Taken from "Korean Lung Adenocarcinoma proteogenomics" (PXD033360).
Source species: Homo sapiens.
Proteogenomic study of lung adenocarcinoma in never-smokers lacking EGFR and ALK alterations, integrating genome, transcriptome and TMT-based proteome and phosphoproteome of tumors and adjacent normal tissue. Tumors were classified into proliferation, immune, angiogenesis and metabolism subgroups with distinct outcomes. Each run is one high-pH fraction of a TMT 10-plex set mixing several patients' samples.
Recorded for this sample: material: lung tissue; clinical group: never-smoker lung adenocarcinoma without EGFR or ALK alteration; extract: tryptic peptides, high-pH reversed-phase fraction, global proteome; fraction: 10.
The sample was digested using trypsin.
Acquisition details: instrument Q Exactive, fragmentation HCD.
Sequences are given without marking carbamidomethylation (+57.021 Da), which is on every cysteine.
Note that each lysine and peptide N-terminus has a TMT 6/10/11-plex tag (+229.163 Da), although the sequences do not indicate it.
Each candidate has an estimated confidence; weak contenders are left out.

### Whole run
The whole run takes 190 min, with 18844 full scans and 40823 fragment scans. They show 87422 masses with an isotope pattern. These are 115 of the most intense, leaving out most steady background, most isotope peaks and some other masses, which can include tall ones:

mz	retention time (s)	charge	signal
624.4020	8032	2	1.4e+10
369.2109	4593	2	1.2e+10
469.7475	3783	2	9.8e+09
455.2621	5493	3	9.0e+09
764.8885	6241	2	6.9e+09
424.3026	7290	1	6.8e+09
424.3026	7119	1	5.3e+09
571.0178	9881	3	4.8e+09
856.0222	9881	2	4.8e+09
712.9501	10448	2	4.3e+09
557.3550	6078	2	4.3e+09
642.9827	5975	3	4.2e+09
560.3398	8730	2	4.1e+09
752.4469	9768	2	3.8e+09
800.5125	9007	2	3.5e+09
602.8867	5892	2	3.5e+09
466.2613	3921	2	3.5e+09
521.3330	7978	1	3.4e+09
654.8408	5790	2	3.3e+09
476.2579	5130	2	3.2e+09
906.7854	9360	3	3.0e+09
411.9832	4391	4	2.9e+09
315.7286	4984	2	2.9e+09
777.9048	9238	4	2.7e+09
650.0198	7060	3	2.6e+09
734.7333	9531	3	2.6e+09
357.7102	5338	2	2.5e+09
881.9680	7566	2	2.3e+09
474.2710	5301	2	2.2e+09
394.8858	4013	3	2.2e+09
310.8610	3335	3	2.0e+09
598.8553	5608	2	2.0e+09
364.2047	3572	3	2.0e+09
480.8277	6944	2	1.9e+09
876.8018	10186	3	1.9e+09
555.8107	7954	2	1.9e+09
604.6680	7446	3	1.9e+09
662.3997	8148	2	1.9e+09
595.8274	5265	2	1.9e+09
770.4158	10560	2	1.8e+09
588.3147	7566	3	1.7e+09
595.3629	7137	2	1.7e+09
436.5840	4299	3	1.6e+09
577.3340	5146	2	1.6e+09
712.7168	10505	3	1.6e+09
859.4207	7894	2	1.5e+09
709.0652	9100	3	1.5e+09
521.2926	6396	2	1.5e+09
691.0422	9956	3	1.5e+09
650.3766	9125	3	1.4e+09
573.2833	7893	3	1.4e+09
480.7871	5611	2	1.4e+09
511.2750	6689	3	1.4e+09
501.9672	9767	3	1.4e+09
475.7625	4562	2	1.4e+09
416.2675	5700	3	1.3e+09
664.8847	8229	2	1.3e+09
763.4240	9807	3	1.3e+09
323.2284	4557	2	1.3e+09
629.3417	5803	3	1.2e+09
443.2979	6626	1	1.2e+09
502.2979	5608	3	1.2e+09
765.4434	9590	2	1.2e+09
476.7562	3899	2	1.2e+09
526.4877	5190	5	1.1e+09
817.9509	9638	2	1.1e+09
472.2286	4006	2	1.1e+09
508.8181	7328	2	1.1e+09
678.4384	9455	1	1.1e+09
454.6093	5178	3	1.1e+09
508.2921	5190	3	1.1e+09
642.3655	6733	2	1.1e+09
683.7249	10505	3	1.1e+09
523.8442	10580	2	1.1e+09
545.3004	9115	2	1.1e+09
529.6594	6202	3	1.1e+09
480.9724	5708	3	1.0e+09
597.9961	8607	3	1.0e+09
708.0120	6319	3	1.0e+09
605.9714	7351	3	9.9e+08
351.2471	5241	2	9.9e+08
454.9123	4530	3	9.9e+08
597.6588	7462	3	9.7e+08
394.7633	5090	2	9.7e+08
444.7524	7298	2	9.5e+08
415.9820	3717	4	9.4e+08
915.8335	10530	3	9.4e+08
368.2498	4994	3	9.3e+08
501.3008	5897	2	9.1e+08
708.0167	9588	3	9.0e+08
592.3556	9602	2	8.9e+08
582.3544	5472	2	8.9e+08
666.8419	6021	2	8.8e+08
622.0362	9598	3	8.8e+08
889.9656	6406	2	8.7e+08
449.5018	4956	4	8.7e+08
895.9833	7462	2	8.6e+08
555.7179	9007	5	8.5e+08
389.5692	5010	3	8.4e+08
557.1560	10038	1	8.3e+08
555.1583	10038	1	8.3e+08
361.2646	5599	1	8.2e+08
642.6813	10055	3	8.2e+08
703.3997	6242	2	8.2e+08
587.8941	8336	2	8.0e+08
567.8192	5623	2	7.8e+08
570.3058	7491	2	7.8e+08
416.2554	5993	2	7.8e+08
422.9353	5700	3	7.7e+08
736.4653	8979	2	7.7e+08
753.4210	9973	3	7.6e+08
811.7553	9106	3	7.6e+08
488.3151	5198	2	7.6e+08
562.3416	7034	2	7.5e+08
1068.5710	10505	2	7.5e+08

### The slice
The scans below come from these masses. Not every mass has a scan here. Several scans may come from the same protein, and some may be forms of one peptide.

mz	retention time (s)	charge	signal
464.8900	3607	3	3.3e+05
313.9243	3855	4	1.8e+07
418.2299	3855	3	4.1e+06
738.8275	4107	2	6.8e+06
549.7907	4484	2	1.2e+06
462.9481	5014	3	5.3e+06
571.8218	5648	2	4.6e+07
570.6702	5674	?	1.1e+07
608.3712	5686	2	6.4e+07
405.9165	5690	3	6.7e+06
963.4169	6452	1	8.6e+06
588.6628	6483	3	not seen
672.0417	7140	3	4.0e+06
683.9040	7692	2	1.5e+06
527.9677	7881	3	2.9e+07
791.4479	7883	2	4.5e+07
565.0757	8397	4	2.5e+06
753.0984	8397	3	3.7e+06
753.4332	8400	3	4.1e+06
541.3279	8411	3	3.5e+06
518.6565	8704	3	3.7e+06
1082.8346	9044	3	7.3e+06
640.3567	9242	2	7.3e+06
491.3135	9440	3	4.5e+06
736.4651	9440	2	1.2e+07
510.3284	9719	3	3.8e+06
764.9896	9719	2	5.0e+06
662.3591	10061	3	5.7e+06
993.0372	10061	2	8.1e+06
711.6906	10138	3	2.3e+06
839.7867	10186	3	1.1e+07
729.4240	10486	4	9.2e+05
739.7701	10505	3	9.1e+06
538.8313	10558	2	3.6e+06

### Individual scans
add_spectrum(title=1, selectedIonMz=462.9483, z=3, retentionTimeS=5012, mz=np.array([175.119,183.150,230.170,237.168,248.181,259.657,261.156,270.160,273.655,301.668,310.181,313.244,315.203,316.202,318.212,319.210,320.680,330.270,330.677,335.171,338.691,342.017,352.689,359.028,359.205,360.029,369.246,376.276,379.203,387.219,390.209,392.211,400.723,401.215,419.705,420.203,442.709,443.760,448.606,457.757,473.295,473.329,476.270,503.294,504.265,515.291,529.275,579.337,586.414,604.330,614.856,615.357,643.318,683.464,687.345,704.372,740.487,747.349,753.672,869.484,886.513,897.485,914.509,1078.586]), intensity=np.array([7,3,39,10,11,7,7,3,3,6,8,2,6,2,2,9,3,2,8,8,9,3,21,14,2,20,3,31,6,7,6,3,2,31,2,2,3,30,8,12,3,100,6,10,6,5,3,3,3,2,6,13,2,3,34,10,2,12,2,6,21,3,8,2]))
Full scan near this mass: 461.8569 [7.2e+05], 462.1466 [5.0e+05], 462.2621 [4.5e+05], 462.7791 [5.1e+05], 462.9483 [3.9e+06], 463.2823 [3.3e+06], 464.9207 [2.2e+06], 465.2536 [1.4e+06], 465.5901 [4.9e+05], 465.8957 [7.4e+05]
Possible sequences:
1. RCTGPLPK - near certain, 99%
Marked peaks: y1 = 376.276, y2 = 473.329, y2++ = 237.168, y3 = 586.414, y4 = 683.464, y5 = 740.487, b2++ = 273.655, b4 = 704.372, b4++ = 352.689, b5++ = 401.215, b6 = 914.509, b6++ = 457.757, b2-NH3 = 529.275, b4-NH3 = 687.345, b5-H2O++ = 392.211, b6-NH3 = 897.485, a6 = 886.513, tag ion = 230.170

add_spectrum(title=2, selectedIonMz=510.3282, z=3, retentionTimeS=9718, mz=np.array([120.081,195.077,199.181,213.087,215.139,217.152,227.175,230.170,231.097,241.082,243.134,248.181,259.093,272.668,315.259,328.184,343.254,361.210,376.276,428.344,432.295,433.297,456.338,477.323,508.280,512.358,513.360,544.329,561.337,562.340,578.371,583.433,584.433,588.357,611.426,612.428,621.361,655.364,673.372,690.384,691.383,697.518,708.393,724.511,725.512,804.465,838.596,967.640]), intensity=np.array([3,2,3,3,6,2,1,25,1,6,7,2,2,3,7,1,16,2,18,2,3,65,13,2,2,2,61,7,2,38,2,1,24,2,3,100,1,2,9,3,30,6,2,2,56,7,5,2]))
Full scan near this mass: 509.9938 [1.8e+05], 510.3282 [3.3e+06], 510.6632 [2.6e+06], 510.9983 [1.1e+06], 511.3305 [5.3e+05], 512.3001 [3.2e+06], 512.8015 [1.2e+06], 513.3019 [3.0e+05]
Possible sequences:
1. LLGVIIEEGK - near certain, 99%
Marked peaks: y1 = 376.276, y2 = 433.297, y2++ = 217.152, y3 = 562.340, y4 = 691.383, y5 = 804.465, b1 = 343.254, b2 = 456.338, b3 = 513.360, b4 = 612.428, b5 = 725.512, b6 = 838.596, b7 = 967.640, y3-H2O = 544.329, y3-H2O++ = 272.668, y4-H2O = 673.372, a1 = 315.259, a2 = 428.344, a4 = 584.433, a5 = 697.518, int II-CO = 199.181, int IE-CO = 215.139, int II = 227.175, int EE-CO = 231.097, int EE-H2O = 241.082, int IE = 243.134, int EE = 259.093, tag ion = 230.170

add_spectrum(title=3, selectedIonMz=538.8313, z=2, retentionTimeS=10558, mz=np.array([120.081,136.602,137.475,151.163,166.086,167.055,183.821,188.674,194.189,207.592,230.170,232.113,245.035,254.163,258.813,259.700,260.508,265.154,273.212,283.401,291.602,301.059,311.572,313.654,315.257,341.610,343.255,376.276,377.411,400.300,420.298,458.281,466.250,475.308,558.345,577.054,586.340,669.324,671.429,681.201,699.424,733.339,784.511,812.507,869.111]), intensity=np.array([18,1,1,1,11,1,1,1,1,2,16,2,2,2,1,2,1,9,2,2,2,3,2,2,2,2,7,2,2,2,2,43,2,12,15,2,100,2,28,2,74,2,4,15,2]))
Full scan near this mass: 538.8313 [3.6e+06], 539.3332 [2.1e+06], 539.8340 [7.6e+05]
Possible sequences:
1. IDQLIVF - near certain, 98%
Marked peaks: y1 = 166.086, y2 = 265.154, b1 = 343.255, b2 = 458.281, b3 = 586.340, b4 = 699.424, b5 = 812.507, a1 = 315.257, a3 = 558.345, a4 = 671.429, a5 = 784.511, imm. F = 120.081, tag ion = 230.170

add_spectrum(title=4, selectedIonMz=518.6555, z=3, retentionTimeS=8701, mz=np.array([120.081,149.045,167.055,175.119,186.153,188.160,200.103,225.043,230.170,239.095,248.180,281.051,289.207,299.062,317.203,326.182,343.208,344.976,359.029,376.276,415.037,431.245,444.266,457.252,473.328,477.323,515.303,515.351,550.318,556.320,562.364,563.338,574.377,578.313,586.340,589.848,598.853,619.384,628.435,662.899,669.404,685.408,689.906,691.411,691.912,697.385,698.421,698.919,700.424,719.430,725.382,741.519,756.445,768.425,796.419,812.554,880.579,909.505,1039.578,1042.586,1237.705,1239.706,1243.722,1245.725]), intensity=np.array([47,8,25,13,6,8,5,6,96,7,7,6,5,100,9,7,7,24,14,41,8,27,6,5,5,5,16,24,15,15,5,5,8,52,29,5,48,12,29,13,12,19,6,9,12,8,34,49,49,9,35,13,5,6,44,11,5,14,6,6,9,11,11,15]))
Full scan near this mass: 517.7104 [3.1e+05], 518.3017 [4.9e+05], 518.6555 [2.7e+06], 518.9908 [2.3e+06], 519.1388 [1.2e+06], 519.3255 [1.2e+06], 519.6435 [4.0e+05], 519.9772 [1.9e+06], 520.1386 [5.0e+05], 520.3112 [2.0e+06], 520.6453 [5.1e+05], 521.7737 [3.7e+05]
Possible sequences:
1. SNFFAIIRK - near certain, 99%
Marked peaks: y1 = 376.276, y7++ = 562.364, y8++ = 619.384, b1 = 317.203, b2 = 431.245, b3 = 578.313, b4 = 725.382, b5 = 796.419, b6 = 909.505, b8++ = 589.848, y2-NH3 = 515.351, y3-NH3 = 628.435, y4-NH3 = 741.519, y5-NH3 = 812.554, a1 = 289.207, a3 = 550.318, a4 = 697.385, a5 = 768.425, imm. F = 120.081, tag ion = 230.170

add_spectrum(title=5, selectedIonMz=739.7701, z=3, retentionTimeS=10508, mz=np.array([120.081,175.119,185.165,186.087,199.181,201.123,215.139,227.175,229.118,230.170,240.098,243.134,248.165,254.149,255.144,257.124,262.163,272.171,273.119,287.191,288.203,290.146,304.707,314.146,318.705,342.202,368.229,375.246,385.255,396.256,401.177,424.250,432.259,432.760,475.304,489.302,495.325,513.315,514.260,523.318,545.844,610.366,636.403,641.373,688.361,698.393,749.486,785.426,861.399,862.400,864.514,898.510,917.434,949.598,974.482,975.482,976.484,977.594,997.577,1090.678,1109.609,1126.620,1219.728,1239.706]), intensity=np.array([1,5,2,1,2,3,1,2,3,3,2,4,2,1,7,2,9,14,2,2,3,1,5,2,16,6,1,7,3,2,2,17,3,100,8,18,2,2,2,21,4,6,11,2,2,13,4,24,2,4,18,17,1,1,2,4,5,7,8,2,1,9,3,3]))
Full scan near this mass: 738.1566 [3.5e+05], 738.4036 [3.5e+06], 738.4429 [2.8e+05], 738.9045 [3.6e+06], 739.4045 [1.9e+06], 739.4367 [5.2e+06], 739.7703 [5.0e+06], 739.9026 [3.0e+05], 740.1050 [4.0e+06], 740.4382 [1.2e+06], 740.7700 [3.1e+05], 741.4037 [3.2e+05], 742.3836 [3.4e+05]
Possible sequences:
1. GHVLLDLLEVLSGQQLPR at M+1 - near certain, 99%
Marked peaks: y1 = 175.119, y2 = 272.171, y3 = 385.255, y4 = 513.315, y5 = 641.373, y6 = 698.393, y7 = 785.426, y8 = 898.510, y9 = 997.577, y10 = 1126.620, y11 = 1239.706, b1 = 287.191, b2 = 424.250, b3 = 523.318, b3++ = 262.163, b4 = 636.403, b4++ = 318.705, b5 = 749.486, b5++ = 375.246, b6 = 864.514, b6++ = 432.760, b7 = 977.594, b7++ = 489.302, b8 = 1090.678, b8++ = 545.844, b9 = 1219.728, b9++ = 610.366, y2-NH3 = 255.144, y3-NH3 = 368.229, a2 = 396.256, a3 = 495.325, a7 = 949.598, int GQ = 186.087, int LL-CO = 199.181, int LS = 201.123, int LE-CO = 215.139, int LL = 227.175, int LD = 229.118, int LE = 243.134, int QQ = 257.124, int SGQ = 273.119, int GQQ = 314.146, int LLD = 342.202, int SGQQ = 401.177, tag ion = 230.170

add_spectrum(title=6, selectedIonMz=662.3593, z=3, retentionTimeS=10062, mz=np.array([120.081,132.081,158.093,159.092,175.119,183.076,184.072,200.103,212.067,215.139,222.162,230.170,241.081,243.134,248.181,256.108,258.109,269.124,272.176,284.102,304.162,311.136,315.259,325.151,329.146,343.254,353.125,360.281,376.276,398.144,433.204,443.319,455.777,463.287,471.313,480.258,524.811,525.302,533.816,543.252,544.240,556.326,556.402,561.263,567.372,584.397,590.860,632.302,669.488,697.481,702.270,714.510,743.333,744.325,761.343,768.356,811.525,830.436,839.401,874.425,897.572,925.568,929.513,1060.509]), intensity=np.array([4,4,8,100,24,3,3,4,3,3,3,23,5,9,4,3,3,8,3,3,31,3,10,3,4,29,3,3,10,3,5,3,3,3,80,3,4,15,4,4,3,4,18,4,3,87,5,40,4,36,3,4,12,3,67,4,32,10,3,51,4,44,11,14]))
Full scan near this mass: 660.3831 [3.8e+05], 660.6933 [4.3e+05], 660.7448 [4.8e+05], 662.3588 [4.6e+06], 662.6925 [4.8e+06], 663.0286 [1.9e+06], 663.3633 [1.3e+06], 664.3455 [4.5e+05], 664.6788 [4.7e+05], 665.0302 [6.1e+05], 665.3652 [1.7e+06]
Possible sequences:
1. IQILNNWLEAQEER - near certain, 99%
Marked peaks: y1 = 175.119, y2 = 304.162, y3 = 433.204, y4 = 561.263, y5 = 632.302, y6 = 761.343, y7 = 874.425, y8 = 1060.509, b1 = 343.254, b2 = 471.313, b3 = 584.397, b4 = 697.481, b5 = 811.525, b6 = 925.568, y1-NH3 = 158.093, y4-H2O = 543.252, y4-NH3 = 544.240, y6-H2O = 743.333, b3-NH3 = 567.372, a1 = 315.259, a2 = 443.319, a3 = 556.402, a4 = 669.488, a6 = 897.572, int AQ = 200.103, int LE-CO = 215.139, int LE = 243.134, int QE = 258.109, int EAQ-H2O = 311.136, int EAQ = 329.146, imm. W = 159.092, tag ion = 230.170

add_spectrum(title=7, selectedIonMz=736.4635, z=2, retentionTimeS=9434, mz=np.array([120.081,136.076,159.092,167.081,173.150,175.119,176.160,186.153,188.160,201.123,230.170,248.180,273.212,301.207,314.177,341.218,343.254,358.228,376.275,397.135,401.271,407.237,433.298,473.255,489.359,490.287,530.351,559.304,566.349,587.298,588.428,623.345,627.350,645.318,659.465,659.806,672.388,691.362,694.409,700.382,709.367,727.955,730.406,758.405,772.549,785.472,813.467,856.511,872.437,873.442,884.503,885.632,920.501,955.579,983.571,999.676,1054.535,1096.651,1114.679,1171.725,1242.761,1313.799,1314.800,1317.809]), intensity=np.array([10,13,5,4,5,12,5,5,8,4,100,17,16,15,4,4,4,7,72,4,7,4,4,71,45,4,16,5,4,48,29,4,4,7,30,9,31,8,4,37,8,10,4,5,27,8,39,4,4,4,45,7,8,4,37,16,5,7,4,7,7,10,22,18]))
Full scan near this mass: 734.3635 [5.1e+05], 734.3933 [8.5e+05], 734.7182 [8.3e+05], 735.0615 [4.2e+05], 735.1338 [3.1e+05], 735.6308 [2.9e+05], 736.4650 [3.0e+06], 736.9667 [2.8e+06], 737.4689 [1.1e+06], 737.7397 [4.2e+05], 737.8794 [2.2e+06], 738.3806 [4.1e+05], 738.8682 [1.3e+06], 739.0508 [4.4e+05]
Possible sequences:
1. AGDNILAVLK - near certain, 99%
Marked peaks: y1 = 376.275, y2 = 489.359, y3 = 588.428, y4 = 659.465, y5 = 772.549, y6 = 885.632, y7 = 999.676, y9 = 1171.725, b1 = 301.207, b2 = 358.228, b3 = 473.255, b4 = 587.298, b5 = 700.382, b6 = 813.467, b7 = 884.503, b8 = 983.571, b9 = 1096.651, a1 = 273.212, a4 = 559.304, a5 = 672.388, a6 = 785.472, a7 = 856.511, a8 = 955.579, precursor-NH3++ = 727.955, int NIL = 341.218, tag ion = 230.170

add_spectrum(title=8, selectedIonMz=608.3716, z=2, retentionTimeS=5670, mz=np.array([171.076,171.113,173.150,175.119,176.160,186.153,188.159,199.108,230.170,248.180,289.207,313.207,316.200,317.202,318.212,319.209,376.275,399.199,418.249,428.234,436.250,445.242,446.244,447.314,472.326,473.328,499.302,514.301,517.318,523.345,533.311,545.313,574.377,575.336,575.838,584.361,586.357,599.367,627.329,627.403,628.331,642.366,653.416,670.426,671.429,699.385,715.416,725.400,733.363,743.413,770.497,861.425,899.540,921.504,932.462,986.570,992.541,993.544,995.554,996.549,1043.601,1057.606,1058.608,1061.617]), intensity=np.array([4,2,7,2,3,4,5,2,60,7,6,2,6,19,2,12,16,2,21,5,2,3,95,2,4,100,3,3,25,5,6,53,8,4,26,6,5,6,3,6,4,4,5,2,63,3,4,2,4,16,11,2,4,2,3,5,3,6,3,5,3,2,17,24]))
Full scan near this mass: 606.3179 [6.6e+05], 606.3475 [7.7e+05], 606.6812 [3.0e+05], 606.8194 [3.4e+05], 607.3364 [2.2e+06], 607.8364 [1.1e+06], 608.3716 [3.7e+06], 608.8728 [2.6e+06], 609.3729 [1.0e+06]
Possible sequences:
1. SEVPTPK - near certain, 99%
Marked peaks: y1 = 376.275, y2 = 473.328, y3 = 574.377, y4 = 671.429, y5 = 770.497, y6 = 899.540, b1 = 317.202, b2 = 446.244, b3 = 545.313, b4 = 642.366, b5 = 743.413, y4-H2O = 653.416, b2-H2O = 428.234, b5-H2O = 725.400, a1 = 289.207, a2 = 418.249, a3 = 517.318, a5 = 715.416, precursor-H2O++ = 599.367, int PT-CO = 171.113, int PT = 199.108, tag ion = 230.170

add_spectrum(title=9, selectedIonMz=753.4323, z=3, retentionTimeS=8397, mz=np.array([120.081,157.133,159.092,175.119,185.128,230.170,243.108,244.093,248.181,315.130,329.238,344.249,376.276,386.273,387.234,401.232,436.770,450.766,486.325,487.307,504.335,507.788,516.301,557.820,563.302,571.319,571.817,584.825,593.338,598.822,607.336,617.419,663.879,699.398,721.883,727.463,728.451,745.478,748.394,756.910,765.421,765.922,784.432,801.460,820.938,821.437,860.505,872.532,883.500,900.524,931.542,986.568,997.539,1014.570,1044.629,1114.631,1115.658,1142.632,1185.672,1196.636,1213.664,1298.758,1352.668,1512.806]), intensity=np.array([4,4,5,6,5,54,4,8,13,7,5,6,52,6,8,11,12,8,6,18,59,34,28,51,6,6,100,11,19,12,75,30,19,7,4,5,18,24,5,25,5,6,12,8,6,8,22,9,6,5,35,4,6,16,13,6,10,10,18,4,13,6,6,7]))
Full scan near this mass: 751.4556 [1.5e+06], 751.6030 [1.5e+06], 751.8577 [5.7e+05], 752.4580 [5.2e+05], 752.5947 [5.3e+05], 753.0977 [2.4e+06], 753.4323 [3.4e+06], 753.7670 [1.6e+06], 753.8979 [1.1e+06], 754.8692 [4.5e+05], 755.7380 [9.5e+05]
Possible sequences:
1. RWTQVNQAIADQLQK at M+1 - near certain, 99%
Marked peaks: y1 = 376.276, y2 = 504.335, y3 = 617.419, y4 = 745.478, y5 = 860.505, y6 = 931.542, y7 = 1044.629, y8 = 1115.658, b1 = 386.273, b4 = 801.460, b4++ = 401.232, b5 = 900.524, b5++ = 450.766, b6 = 1014.570, b6++ = 507.788, b7 = 1142.632, b7++ = 571.817, b8 = 1213.664, b8++ = 607.336, b9++ = 663.879, b10++ = 699.398, b11 = 1512.806, b11++ = 756.910, b12++ = 820.938, y2-H2O = 486.325, y2-NH3 = 487.307, y4-H2O = 727.463, y4-NH3 = 728.451, b4-NH3 = 784.432, b5-NH3 = 883.500, b6-NH3 = 997.539, b7-NH3++ = 563.302, b8-NH3 = 1196.636, b8-NH3++ = 598.822, b11-NH3++ = 748.394, a5 = 872.532, a6 = 986.568, a7 = 1114.631, a8 = 1185.672, int AI-CO = 157.133, int AI = 185.128, int NQ = 243.108, int DQ = 244.093, int ADQ = 315.130, imm. W = 159.092, tag ion = 230.170, b12++ 13C = 821.437

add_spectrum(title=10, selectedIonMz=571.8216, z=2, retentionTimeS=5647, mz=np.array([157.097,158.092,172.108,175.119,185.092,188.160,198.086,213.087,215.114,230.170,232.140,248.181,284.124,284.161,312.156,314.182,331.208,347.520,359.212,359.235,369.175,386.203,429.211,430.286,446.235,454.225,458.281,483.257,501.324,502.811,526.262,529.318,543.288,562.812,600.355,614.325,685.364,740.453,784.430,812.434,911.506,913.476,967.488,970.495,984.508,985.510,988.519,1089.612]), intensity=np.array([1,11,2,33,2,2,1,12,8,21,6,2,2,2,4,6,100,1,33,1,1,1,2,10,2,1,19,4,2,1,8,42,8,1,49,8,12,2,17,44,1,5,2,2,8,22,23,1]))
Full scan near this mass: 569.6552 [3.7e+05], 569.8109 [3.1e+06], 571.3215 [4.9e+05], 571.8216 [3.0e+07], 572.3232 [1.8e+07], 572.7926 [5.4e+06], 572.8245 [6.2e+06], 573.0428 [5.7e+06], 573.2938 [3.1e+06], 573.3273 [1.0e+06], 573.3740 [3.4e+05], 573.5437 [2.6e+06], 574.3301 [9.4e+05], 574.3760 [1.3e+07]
Possible sequences:
1. EVAAPDVGR - near certain, 99%
Marked peaks: y1 = 175.119, y2 = 232.140, y3 = 331.208, y4 = 446.235, y5 = 543.288, y6 = 614.325, y7 = 685.364, y8 = 784.430, b1 = 359.212, b2 = 458.281, b3 = 529.318, b4 = 600.355, b6 = 812.434, b7 = 911.506, y1-NH3 = 158.092, y2-NH3 = 215.114, y3-NH3 = 314.182, y4-NH3 = 429.211, y5-NH3 = 526.262, a2 = 430.286, a3 = 501.324, precursor-H2O++ = 562.812, int VG = 157.097, int PD-CO = 185.092, int PD = 213.087, int APD = 284.124, int PDV = 312.156, int PDVG = 369.175, tag ion = 230.170

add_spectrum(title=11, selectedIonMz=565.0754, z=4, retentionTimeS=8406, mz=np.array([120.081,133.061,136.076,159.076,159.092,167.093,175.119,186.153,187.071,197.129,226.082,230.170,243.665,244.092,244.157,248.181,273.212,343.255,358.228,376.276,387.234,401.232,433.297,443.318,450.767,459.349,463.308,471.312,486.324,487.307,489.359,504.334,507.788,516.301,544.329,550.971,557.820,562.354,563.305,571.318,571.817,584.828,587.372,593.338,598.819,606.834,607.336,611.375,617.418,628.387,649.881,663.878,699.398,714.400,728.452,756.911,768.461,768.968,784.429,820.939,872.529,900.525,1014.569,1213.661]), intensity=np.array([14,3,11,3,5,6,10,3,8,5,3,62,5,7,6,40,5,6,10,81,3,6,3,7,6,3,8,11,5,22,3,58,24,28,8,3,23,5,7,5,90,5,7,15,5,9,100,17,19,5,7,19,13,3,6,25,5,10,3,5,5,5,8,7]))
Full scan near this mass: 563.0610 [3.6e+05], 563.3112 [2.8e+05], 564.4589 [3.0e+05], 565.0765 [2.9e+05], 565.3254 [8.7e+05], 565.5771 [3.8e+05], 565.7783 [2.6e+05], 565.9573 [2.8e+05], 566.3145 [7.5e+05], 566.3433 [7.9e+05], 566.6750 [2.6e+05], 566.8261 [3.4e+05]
Possible sequences:
1. RWTQVNQAIADQLQK - near certain, 99%
Marked peaks: y1 = 376.276, y2 = 504.334, y3 = 617.418, b4++ = 401.232, b5 = 900.525, b5++ = 450.767, b6 = 1014.569, b6++ = 507.788, b7++ = 571.817, b8 = 1213.661, b8++ = 607.336, b9++ = 663.878, b10++ = 699.398, b11++ = 756.911, b12++ = 820.939, y2-H2O = 486.324, y2-NH3 = 487.307, y2-NH3++ = 244.157, y4-NH3 = 728.452, b4-NH3 = 784.429, b7-NH3++ = 563.305, b8-NH3++ = 598.819, a5 = 872.529, int AD-CO = 159.076, int AD = 187.071, int DQ = 244.092, imm. W = 159.092, tag ion = 230.170

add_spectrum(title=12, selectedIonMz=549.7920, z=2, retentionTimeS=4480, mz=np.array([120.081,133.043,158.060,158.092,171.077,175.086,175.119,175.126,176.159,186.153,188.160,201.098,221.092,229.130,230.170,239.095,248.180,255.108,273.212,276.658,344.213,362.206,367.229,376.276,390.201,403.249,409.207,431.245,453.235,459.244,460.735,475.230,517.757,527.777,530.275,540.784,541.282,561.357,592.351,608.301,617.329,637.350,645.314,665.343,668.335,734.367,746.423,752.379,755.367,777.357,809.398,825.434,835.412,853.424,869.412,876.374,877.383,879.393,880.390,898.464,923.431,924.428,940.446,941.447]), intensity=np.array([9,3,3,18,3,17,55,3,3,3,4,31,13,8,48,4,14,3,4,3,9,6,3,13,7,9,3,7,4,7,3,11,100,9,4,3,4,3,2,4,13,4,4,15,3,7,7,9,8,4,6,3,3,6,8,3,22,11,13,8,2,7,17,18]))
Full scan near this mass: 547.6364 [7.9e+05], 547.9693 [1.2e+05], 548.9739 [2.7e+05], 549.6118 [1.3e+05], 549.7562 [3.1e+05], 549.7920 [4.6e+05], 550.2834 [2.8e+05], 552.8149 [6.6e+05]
Possible sequences:
1. NSSFSTAR - near certain, 99%
Marked peaks: y1 = 175.119, y6 = 668.335, y7 = 755.367, b1 = 344.213, b2 = 431.245, b4 = 665.343, b5 = 752.379, b6 = 853.424, y1-NH3 = 158.092, y2-NH3 = 229.130, b5-H2O = 734.367, b6-H2O = 835.412, a2 = 403.249, a4 = 637.350, a6 = 825.434, precursor-H2O++ = 540.784, precursor-NH3++ = 541.282, imm. F = 120.081, tag ion = 230.170

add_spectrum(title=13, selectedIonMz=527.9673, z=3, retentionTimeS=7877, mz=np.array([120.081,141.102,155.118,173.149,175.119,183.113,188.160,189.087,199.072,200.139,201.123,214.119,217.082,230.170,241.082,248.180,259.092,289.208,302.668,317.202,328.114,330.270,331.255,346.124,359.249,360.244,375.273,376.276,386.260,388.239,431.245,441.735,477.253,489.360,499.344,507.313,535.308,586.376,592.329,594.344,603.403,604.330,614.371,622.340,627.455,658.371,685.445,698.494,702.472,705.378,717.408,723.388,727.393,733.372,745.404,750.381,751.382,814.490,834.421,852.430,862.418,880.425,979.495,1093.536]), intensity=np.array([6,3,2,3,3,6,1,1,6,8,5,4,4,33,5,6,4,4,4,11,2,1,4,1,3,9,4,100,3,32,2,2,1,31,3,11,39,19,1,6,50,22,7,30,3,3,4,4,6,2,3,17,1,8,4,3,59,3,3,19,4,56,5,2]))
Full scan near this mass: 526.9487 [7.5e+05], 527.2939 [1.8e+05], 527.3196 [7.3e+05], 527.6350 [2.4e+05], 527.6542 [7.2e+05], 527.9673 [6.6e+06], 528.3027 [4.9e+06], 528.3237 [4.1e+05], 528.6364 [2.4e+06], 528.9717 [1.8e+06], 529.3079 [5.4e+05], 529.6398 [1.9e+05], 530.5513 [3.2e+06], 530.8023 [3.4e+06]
Possible sequences:
1. SAFSEEVNIK - near certain, 99%
Marked peaks: y1 = 376.276, y2 = 489.360, y3 = 603.403, y4 = 702.472, b1 = 317.202, b2 = 388.239, b3 = 535.308, b4 = 622.340, b5 = 751.382, b6 = 880.425, b7 = 979.495, b8 = 1093.536, y1-NH3 = 359.249, y3-NH3 = 586.376, y4-NH3 = 685.445, y5-NH3 = 814.490, b4-H2O = 604.330, b5-H2O = 733.372, b6-H2O = 862.418, a1 = 289.208, a2 = 360.244, a3 = 507.313, a4 = 594.344, a5 = 723.388, a6 = 852.430, int SE-CO = 189.087, int SE-H2O = 199.072, int VN = 214.119, int SE = 217.082, int EE-H2O = 241.082, int EE = 259.092, int SEE-H2O = 328.114, int SEE = 346.124, imm. F = 120.081, tag ion = 230.170
Probably co-isolated: SGGLGGSHALLLLR (3+), giving y1 = 175.119, b3 = 431.245, y5 = 627.455, b6 = 658.371, y6 = 698.494, b7 = 745.404

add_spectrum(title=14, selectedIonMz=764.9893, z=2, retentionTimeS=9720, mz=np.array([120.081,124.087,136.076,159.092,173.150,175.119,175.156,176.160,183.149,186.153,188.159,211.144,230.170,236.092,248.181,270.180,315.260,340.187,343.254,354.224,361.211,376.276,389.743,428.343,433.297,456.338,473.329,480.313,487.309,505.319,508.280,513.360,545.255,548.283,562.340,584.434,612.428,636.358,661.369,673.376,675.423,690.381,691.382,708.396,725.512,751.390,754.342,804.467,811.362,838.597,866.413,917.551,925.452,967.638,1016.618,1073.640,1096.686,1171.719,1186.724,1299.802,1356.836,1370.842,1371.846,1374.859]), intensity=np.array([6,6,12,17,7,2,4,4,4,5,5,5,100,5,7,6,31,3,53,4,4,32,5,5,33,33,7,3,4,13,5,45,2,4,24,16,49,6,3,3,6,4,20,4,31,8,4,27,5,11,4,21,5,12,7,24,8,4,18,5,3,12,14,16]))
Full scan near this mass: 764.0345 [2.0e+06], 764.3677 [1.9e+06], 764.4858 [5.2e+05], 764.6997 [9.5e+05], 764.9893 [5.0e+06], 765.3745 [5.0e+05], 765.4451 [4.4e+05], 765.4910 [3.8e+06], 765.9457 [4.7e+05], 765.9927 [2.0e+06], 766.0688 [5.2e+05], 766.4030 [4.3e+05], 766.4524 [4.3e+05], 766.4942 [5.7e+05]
Same neutral mass as scan 2, in a different charge state and at about the same time. The peaks in common include that scan's b5, b6, b7, y1, y2, y3, y4 and y5.
Possible sequences:
1. LLGVIIEEGK - near certain, 99%
Marked peaks: y1 = 376.276, y2 = 433.297, y3 = 562.340, y4 = 691.382, y5 = 804.467, y6 = 917.551, y7 = 1016.618, y8 = 1073.640, y9 = 1186.724, b1 = 343.254, b2 = 456.338, b3 = 513.360, b4 = 612.428, b5 = 725.512, b6 = 838.597, b7 = 967.638, b8 = 1096.686, y4-H2O = 673.376, a1 = 315.260, a2 = 428.343, a4 = 584.434, int LGV = 270.180, tag ion = 230.170

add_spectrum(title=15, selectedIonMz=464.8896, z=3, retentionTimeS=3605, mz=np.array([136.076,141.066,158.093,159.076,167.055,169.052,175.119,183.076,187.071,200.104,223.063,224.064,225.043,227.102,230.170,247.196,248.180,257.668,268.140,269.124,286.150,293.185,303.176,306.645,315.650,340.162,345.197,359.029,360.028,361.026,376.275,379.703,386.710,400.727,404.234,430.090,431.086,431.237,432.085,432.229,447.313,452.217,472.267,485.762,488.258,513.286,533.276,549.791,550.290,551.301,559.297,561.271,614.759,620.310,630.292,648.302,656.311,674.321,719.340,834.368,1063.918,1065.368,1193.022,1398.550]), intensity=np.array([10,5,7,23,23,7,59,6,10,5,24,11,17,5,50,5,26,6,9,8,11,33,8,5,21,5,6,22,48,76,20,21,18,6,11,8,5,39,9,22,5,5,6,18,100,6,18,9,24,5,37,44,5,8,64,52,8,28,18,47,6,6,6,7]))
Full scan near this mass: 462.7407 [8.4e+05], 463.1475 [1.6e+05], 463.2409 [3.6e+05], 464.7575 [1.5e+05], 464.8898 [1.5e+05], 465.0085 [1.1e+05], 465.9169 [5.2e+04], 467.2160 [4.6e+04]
Possible sequences:
1. DSESADAGGAQR - near certain, 99%
Marked peaks: y1 = 175.119, y2 = 303.176, y4 = 431.237, y5 = 488.258, y6 = 559.297, y7 = 674.321, b1 = 345.197, b2 = 432.229, b3 = 561.271, b4 = 648.302, b5 = 719.340, b6 = 834.368, y1-NH3 = 158.093, y2-NH3 = 286.150, y7-H2O = 656.311, b4-H2O = 630.292, a2 = 404.234, a3 = 533.276, a4 = 620.310, int SA-H2O = 141.066, int SA = 159.076, int AD = 187.071, int AQ = 200.104, tag ion = 230.170

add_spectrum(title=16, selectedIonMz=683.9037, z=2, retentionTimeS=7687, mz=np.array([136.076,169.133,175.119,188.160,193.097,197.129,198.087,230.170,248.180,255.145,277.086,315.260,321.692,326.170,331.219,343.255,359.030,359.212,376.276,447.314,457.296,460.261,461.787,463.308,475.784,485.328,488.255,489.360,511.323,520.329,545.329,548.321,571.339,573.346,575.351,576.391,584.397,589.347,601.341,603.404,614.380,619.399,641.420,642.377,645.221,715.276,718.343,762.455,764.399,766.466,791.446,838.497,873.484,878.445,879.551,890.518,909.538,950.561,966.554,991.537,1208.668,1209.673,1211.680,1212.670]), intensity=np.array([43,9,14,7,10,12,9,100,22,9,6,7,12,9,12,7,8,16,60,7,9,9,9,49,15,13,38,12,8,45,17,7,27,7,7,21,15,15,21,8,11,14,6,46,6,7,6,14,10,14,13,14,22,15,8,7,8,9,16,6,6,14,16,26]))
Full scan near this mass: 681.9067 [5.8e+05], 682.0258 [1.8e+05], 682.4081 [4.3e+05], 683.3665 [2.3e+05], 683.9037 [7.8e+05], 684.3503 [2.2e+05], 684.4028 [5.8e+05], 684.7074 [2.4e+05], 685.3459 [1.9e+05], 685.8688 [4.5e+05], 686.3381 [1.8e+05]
Possible sequences:
1. EEIYNLK - near certain, 99%
Marked peaks: y1 = 376.276, y2 = 489.360, y3 = 603.404, y4 = 766.466, y5 = 879.551, b1 = 359.212, b2 = 488.255, b3 = 601.341, b4 = 764.399, b5 = 878.445, b6 = 991.537, a1 = 331.219, a2 = 460.261, a3 = 573.346, imm. Y = 136.076, tag ion = 230.170

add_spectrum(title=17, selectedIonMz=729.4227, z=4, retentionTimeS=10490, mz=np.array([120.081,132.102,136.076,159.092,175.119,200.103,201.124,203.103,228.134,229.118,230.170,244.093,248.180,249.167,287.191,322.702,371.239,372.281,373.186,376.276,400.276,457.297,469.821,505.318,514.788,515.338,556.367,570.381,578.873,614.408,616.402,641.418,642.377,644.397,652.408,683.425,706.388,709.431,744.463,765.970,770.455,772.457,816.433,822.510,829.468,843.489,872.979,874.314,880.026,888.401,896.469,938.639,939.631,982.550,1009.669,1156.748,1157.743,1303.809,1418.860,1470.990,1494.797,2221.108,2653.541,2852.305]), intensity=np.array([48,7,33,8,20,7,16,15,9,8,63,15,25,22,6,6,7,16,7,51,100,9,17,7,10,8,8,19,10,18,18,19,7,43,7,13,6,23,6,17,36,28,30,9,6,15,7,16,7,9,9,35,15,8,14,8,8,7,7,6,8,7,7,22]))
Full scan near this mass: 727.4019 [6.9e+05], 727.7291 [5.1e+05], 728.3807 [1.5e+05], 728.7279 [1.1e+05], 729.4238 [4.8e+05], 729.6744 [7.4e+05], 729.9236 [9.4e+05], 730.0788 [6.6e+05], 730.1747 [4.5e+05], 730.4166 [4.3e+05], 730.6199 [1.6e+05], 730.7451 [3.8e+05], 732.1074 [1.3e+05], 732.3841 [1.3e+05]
Possible sequences:
1. GLPFQANAQDIINFFAPLKPVR - near certain, 99%
Marked peaks: y1 = 175.119, y3 = 371.239, y6 = 938.639, y6++ = 469.821, y7 = 1009.669, y8 = 1156.748, y8++ = 578.873, y9 = 1303.809, y9++ = 652.408, y10++ = 709.431, y11++ = 765.970, y12++ = 822.510, y13++ = 880.026, b1 = 287.191, b2 = 400.276, b4 = 644.397, b5 = 772.457, b6 = 843.489, a2 = 372.281, a4 = 616.402, a5 = 744.463, int QA = 200.103, int DI-CO = 201.124, int IN = 228.134, int DI = 229.118, int QD = 244.093, int PFQ = 373.186, imm. F = 120.081, tag ion = 230.170, y8 13C = 1157.743

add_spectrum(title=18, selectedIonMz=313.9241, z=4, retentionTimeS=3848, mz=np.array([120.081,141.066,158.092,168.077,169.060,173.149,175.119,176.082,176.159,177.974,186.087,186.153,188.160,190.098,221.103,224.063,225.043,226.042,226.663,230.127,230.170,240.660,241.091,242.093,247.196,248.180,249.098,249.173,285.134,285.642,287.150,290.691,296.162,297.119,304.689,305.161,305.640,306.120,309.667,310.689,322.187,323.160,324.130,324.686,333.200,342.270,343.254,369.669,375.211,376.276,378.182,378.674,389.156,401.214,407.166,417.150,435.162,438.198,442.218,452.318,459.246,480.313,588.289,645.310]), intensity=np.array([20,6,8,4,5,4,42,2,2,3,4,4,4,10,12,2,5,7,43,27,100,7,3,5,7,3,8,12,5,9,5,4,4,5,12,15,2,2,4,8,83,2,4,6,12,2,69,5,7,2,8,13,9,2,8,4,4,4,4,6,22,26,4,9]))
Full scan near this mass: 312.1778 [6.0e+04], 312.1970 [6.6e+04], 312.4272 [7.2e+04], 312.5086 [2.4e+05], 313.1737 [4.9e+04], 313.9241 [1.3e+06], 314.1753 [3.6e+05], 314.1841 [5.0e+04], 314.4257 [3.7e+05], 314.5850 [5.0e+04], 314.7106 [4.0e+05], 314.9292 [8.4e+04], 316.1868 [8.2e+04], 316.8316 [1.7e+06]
Possible sequences:
1. IHQGEHFR - near certain, 99%
Marked peaks: y1 = 175.119, y2 = 322.187, y3 = 459.246, y3++ = 230.127, y4 = 588.289, y5 = 645.310, y5++ = 323.160, b1 = 343.254, b2 = 480.313, b2++ = 240.660, b3++ = 304.689, b4++ = 333.200, y1-NH3 = 158.092, y2-NH3 = 305.161, y3-NH3 = 442.218, y4-H2O++ = 285.642, y6-H2O++ = 378.182, y6-NH3++ = 378.674, b4-NH3++ = 324.686, a2 = 452.318, precursor-NH3++++ = 309.667, int QG = 186.087, int HF = 285.134, int GEH-H2O = 306.120, int GEH = 324.130, imm. F = 120.081, tag ion = 230.170

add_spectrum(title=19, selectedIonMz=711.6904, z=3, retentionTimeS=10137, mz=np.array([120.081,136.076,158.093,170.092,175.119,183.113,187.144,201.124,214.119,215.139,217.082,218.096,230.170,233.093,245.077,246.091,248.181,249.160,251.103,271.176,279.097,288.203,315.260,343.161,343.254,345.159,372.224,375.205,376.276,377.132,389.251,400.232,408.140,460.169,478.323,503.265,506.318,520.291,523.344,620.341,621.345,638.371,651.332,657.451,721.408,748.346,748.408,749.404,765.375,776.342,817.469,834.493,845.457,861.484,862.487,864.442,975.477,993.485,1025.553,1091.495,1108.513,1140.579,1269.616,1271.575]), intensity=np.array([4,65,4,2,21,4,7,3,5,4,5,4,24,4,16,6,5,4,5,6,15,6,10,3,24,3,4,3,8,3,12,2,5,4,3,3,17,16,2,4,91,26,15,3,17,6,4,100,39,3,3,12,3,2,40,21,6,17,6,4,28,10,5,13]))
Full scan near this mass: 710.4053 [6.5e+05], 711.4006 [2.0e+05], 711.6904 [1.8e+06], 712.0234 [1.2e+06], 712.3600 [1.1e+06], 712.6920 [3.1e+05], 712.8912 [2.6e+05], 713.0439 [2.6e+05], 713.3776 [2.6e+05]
Possible sequences:
1. IYDQLYDEVNMMTIR - near certain, 99%
Marked peaks: y1 = 175.119, y2 = 288.203, y3 = 389.251, y4 = 520.291, y5 = 651.332, y6 = 765.375, y7 = 864.442, y8 = 993.485, y9 = 1108.513, y10 = 1271.575, b1 = 343.254, b2 = 506.318, b3 = 621.345, b4 = 749.404, b5 = 862.487, b6 = 1025.553, b7 = 1140.579, b8 = 1269.616, y1-NH3 = 158.093, y2-NH3 = 271.176, y3-NH3 = 372.224, y4-NH3 = 503.265, y6-NH3 = 748.346, y8-H2O = 975.477, y9-NH3 = 1091.495, b5-NH3 = 845.457, a1 = 315.260, a2 = 478.323, a4 = 721.408, a5 = 834.493, int TI-CO = 187.144, int VN = 214.119, int TI = 215.139, int DE-CO = 217.082, int NM-CO = 218.096, int DE = 245.077, int NM = 246.091, int YD-CO = 251.103, int YD = 279.097, int EVN = 343.161, int VNM = 345.159, int NMM = 377.132, int YDE = 408.140, imm. Y = 136.076, tag ion = 230.170

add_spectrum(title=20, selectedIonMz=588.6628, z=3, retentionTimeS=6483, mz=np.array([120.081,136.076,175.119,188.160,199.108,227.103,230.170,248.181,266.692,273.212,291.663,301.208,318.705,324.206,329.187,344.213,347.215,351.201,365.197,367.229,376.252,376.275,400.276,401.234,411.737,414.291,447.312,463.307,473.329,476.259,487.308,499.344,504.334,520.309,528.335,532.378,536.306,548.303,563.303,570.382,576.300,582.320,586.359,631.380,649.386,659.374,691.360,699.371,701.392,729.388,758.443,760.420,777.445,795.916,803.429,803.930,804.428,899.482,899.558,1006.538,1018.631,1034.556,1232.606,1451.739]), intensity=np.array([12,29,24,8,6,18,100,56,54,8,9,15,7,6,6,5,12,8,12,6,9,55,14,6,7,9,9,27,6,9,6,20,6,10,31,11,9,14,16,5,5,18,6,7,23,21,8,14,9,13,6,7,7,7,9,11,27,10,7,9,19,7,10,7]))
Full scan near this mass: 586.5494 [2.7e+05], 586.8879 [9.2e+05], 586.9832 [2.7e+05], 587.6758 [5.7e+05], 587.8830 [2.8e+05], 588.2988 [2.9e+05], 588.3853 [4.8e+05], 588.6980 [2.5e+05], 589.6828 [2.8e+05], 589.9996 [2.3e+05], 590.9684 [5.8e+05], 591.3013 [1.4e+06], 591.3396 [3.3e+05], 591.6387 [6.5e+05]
Possible sequences:
1. AINMVTEEDKR - near certain, 99%
Marked peaks: y1 = 175.119, y2 = 532.378, y2++ = 266.692, y3++ = 324.206, y6 = 1006.538, b1 = 301.208, b2 = 414.291, b3 = 528.335, b4 = 659.374, b5 = 758.443, b9 = 1232.606, a1 = 273.212, a4 = 631.380, tag ion = 230.170

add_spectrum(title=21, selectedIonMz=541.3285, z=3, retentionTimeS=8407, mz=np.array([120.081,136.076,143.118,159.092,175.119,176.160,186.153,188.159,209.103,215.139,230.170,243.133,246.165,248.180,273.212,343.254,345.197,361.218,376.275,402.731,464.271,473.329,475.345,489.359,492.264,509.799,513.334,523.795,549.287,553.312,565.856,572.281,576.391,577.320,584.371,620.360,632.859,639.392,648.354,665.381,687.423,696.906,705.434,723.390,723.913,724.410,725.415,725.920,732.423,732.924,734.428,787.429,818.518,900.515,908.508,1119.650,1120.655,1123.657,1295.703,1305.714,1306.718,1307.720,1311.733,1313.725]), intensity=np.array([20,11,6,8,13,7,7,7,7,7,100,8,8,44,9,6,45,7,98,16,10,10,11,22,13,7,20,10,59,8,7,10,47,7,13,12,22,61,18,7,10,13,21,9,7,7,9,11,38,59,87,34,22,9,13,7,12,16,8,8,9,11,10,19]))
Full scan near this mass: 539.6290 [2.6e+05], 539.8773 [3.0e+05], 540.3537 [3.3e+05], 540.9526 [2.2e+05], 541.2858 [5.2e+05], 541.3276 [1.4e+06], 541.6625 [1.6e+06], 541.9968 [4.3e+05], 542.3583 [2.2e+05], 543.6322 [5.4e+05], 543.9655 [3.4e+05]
Possible sequences:
1. DFGVRLESLK - near certain, 99%
Marked peaks: y1 = 376.275, y2 = 489.359, y3 = 576.391, y4 = 705.434, y5 = 818.518, y8++ = 565.856, y9++ = 639.392, b1 = 345.197, b2 = 492.264, b3 = 549.287, b4 = 648.354, b5++ = 402.731, b7++ = 523.795, y4-H2O = 687.423, b5-NH3 = 787.429, b6-NH3 = 900.515, a2 = 464.271, a4 = 620.360, int LE-CO = 215.139, int LE = 243.133, imm. F = 120.081, tag ion = 230.170

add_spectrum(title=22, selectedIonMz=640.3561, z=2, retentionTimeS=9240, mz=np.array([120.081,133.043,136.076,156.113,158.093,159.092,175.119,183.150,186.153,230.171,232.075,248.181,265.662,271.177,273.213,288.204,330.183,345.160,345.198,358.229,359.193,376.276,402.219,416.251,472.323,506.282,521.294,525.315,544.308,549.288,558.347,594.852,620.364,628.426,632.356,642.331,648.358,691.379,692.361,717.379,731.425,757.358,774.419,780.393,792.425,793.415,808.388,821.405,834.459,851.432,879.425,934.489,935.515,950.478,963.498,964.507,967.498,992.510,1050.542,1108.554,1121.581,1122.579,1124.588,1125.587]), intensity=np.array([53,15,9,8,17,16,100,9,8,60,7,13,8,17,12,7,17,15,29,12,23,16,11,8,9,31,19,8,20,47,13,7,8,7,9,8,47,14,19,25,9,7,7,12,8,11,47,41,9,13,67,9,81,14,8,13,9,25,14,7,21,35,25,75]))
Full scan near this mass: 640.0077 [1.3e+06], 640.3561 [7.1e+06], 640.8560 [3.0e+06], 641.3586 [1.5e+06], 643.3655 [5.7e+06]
Possible sequences:
1. DGFVCALLR - near certain, 99%
Marked peaks: y1 = 175.119, y2 = 288.204, y4 = 472.323, y5 = 632.356, y6 = 731.425, y8 = 935.515, b1 = 345.198, b2 = 402.219, b3 = 549.288, b4 = 648.358, b5 = 808.388, b6 = 879.425, b7 = 992.510, y1-NH3 = 158.093, y2-NH3 = 271.177, a3 = 521.294, a4 = 620.364, a5 = 780.393, a6 = 851.432, int CA = 232.075, int CAL = 345.160, imm. F = 120.081, imm. C(cam) = 133.043, tag ion = 230.171

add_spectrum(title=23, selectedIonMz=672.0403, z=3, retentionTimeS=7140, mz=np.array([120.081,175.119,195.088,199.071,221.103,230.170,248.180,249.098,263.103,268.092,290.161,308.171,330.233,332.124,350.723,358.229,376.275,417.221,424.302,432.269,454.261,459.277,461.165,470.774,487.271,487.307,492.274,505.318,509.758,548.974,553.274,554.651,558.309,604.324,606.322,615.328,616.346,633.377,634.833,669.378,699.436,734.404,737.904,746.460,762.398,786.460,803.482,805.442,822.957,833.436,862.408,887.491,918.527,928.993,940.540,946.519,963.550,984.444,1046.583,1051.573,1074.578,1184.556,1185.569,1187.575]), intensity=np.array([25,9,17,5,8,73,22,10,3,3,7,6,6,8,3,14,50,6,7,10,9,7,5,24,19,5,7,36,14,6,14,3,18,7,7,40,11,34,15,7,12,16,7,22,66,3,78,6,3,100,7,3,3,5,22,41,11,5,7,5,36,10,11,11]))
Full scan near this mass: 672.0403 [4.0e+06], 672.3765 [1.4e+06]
Possible sequences:
1. QEAGFALQHGLQEK - near certain, 99%
Marked peaks: y1 = 376.275, y2 = 505.318, y3 = 633.377, y4 = 746.460, y5 = 803.482, y6 = 940.540, y6++ = 470.774, b1 = 358.229, b2 = 487.271, b3 = 558.309, b4 = 615.328, b5 = 762.398, b6 = 833.436, b7 = 946.519, b8 = 1074.578, b9++ = 606.322, b10++ = 634.833, y2-H2O = 487.307, y3-NH3 = 616.346, y5-NH3 = 786.460, y7-NH3 = 1051.573, a1 = 330.233, a2 = 459.277, a5 = 734.404, a6 = 805.442, a7 = 918.527, a8 = 1046.583, int HG = 195.088, int HGL = 308.171, imm. F = 120.081, tag ion = 230.170

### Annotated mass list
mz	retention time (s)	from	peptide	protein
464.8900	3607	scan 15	DSESADAGGAQR	SNX9
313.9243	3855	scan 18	IHQGEHFR	USP7
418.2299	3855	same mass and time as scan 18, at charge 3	IHQGEHFR	USP7
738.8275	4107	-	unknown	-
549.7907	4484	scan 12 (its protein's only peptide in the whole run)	NSSFSTAR	SH3PXD2A (rests on one peptide)
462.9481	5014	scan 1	RCTGPLPK	SNX9
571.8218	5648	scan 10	EVAAPDVGR	FLOT2
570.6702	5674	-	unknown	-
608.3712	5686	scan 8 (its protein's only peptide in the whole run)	SEVPTPK	HMGA1 (rests on one peptide)
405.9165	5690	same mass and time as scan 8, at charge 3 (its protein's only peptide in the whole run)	SEVPTPK	HMGA1 (rests on one peptide)
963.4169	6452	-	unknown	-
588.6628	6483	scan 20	AINMVTEEDKR	EIF4A1
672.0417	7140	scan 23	QEAGFALQHGLQEK	SYNE2
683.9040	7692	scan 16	EEIYNLK	SYNE2
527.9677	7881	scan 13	SAFSEEVNIK	FLOT2
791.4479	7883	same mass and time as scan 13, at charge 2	SAFSEEVNIK	FLOT2
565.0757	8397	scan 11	RWTQVNQAIADQLQK	SYNE2
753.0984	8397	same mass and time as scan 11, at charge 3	RWTQVNQAIADQLQK	SYNE2
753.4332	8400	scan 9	RWTQVNQAIADQLQK at M+1	SYNE2
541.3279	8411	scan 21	DFGVRLESLK	SYNE2
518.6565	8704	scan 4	SNFFAIIRK	SYNE2
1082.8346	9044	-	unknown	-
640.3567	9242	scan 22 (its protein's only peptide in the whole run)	DGFVCALLR	THEM6 (rests on one peptide)
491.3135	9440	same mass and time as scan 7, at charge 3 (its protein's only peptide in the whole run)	AGDNILAVLK	ERMP1 (rests on one peptide)
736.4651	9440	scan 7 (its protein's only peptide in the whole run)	AGDNILAVLK	ERMP1 (rests on one peptide)
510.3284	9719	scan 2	LLGVIIEEGK	RIPK1
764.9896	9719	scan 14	LLGVIIEEGK	RIPK1
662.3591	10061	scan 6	IQILNNWLEAQEER	SYNE2
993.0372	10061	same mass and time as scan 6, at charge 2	IQILNNWLEAQEER	SYNE2
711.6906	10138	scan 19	IYDQLYDEVNMMTIR	SYNE2
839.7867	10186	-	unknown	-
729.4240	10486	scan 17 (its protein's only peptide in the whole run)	GLPFQANAQDIINFFAPLKPVR	GRSF1 (rests on one peptide)
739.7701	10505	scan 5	GHVLLDLLEVLSGQQLPR at M+1	SYNE2
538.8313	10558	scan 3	IDQLIVF	SYNE2

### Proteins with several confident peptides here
- Scans 1 and 15: 2 peptides of Sorting nexin-9 (SNX9, Q9Y5X1). These scans cover residues 180-191 and 426-433 of its 595 residues.
- Scans 3, 4, 5, 6, 9, 11, 16, 19, 21 and 23: 9 peptides of Nesprin-2 (SYNE2, Q8WXH0). These scans cover residues 64-81, 2165-2178, 2837-2845, 2979-2985, 5179-5192, 5281-5295, 5365-5379, 5501-5510 and 6300-6306 of its 6885 residues.
- Scans 10 and 13: 2 peptides of Flotillin-2 (FLOT2, Q14254). These scans cover residues 136-144 and 224-233 of its 428 residues.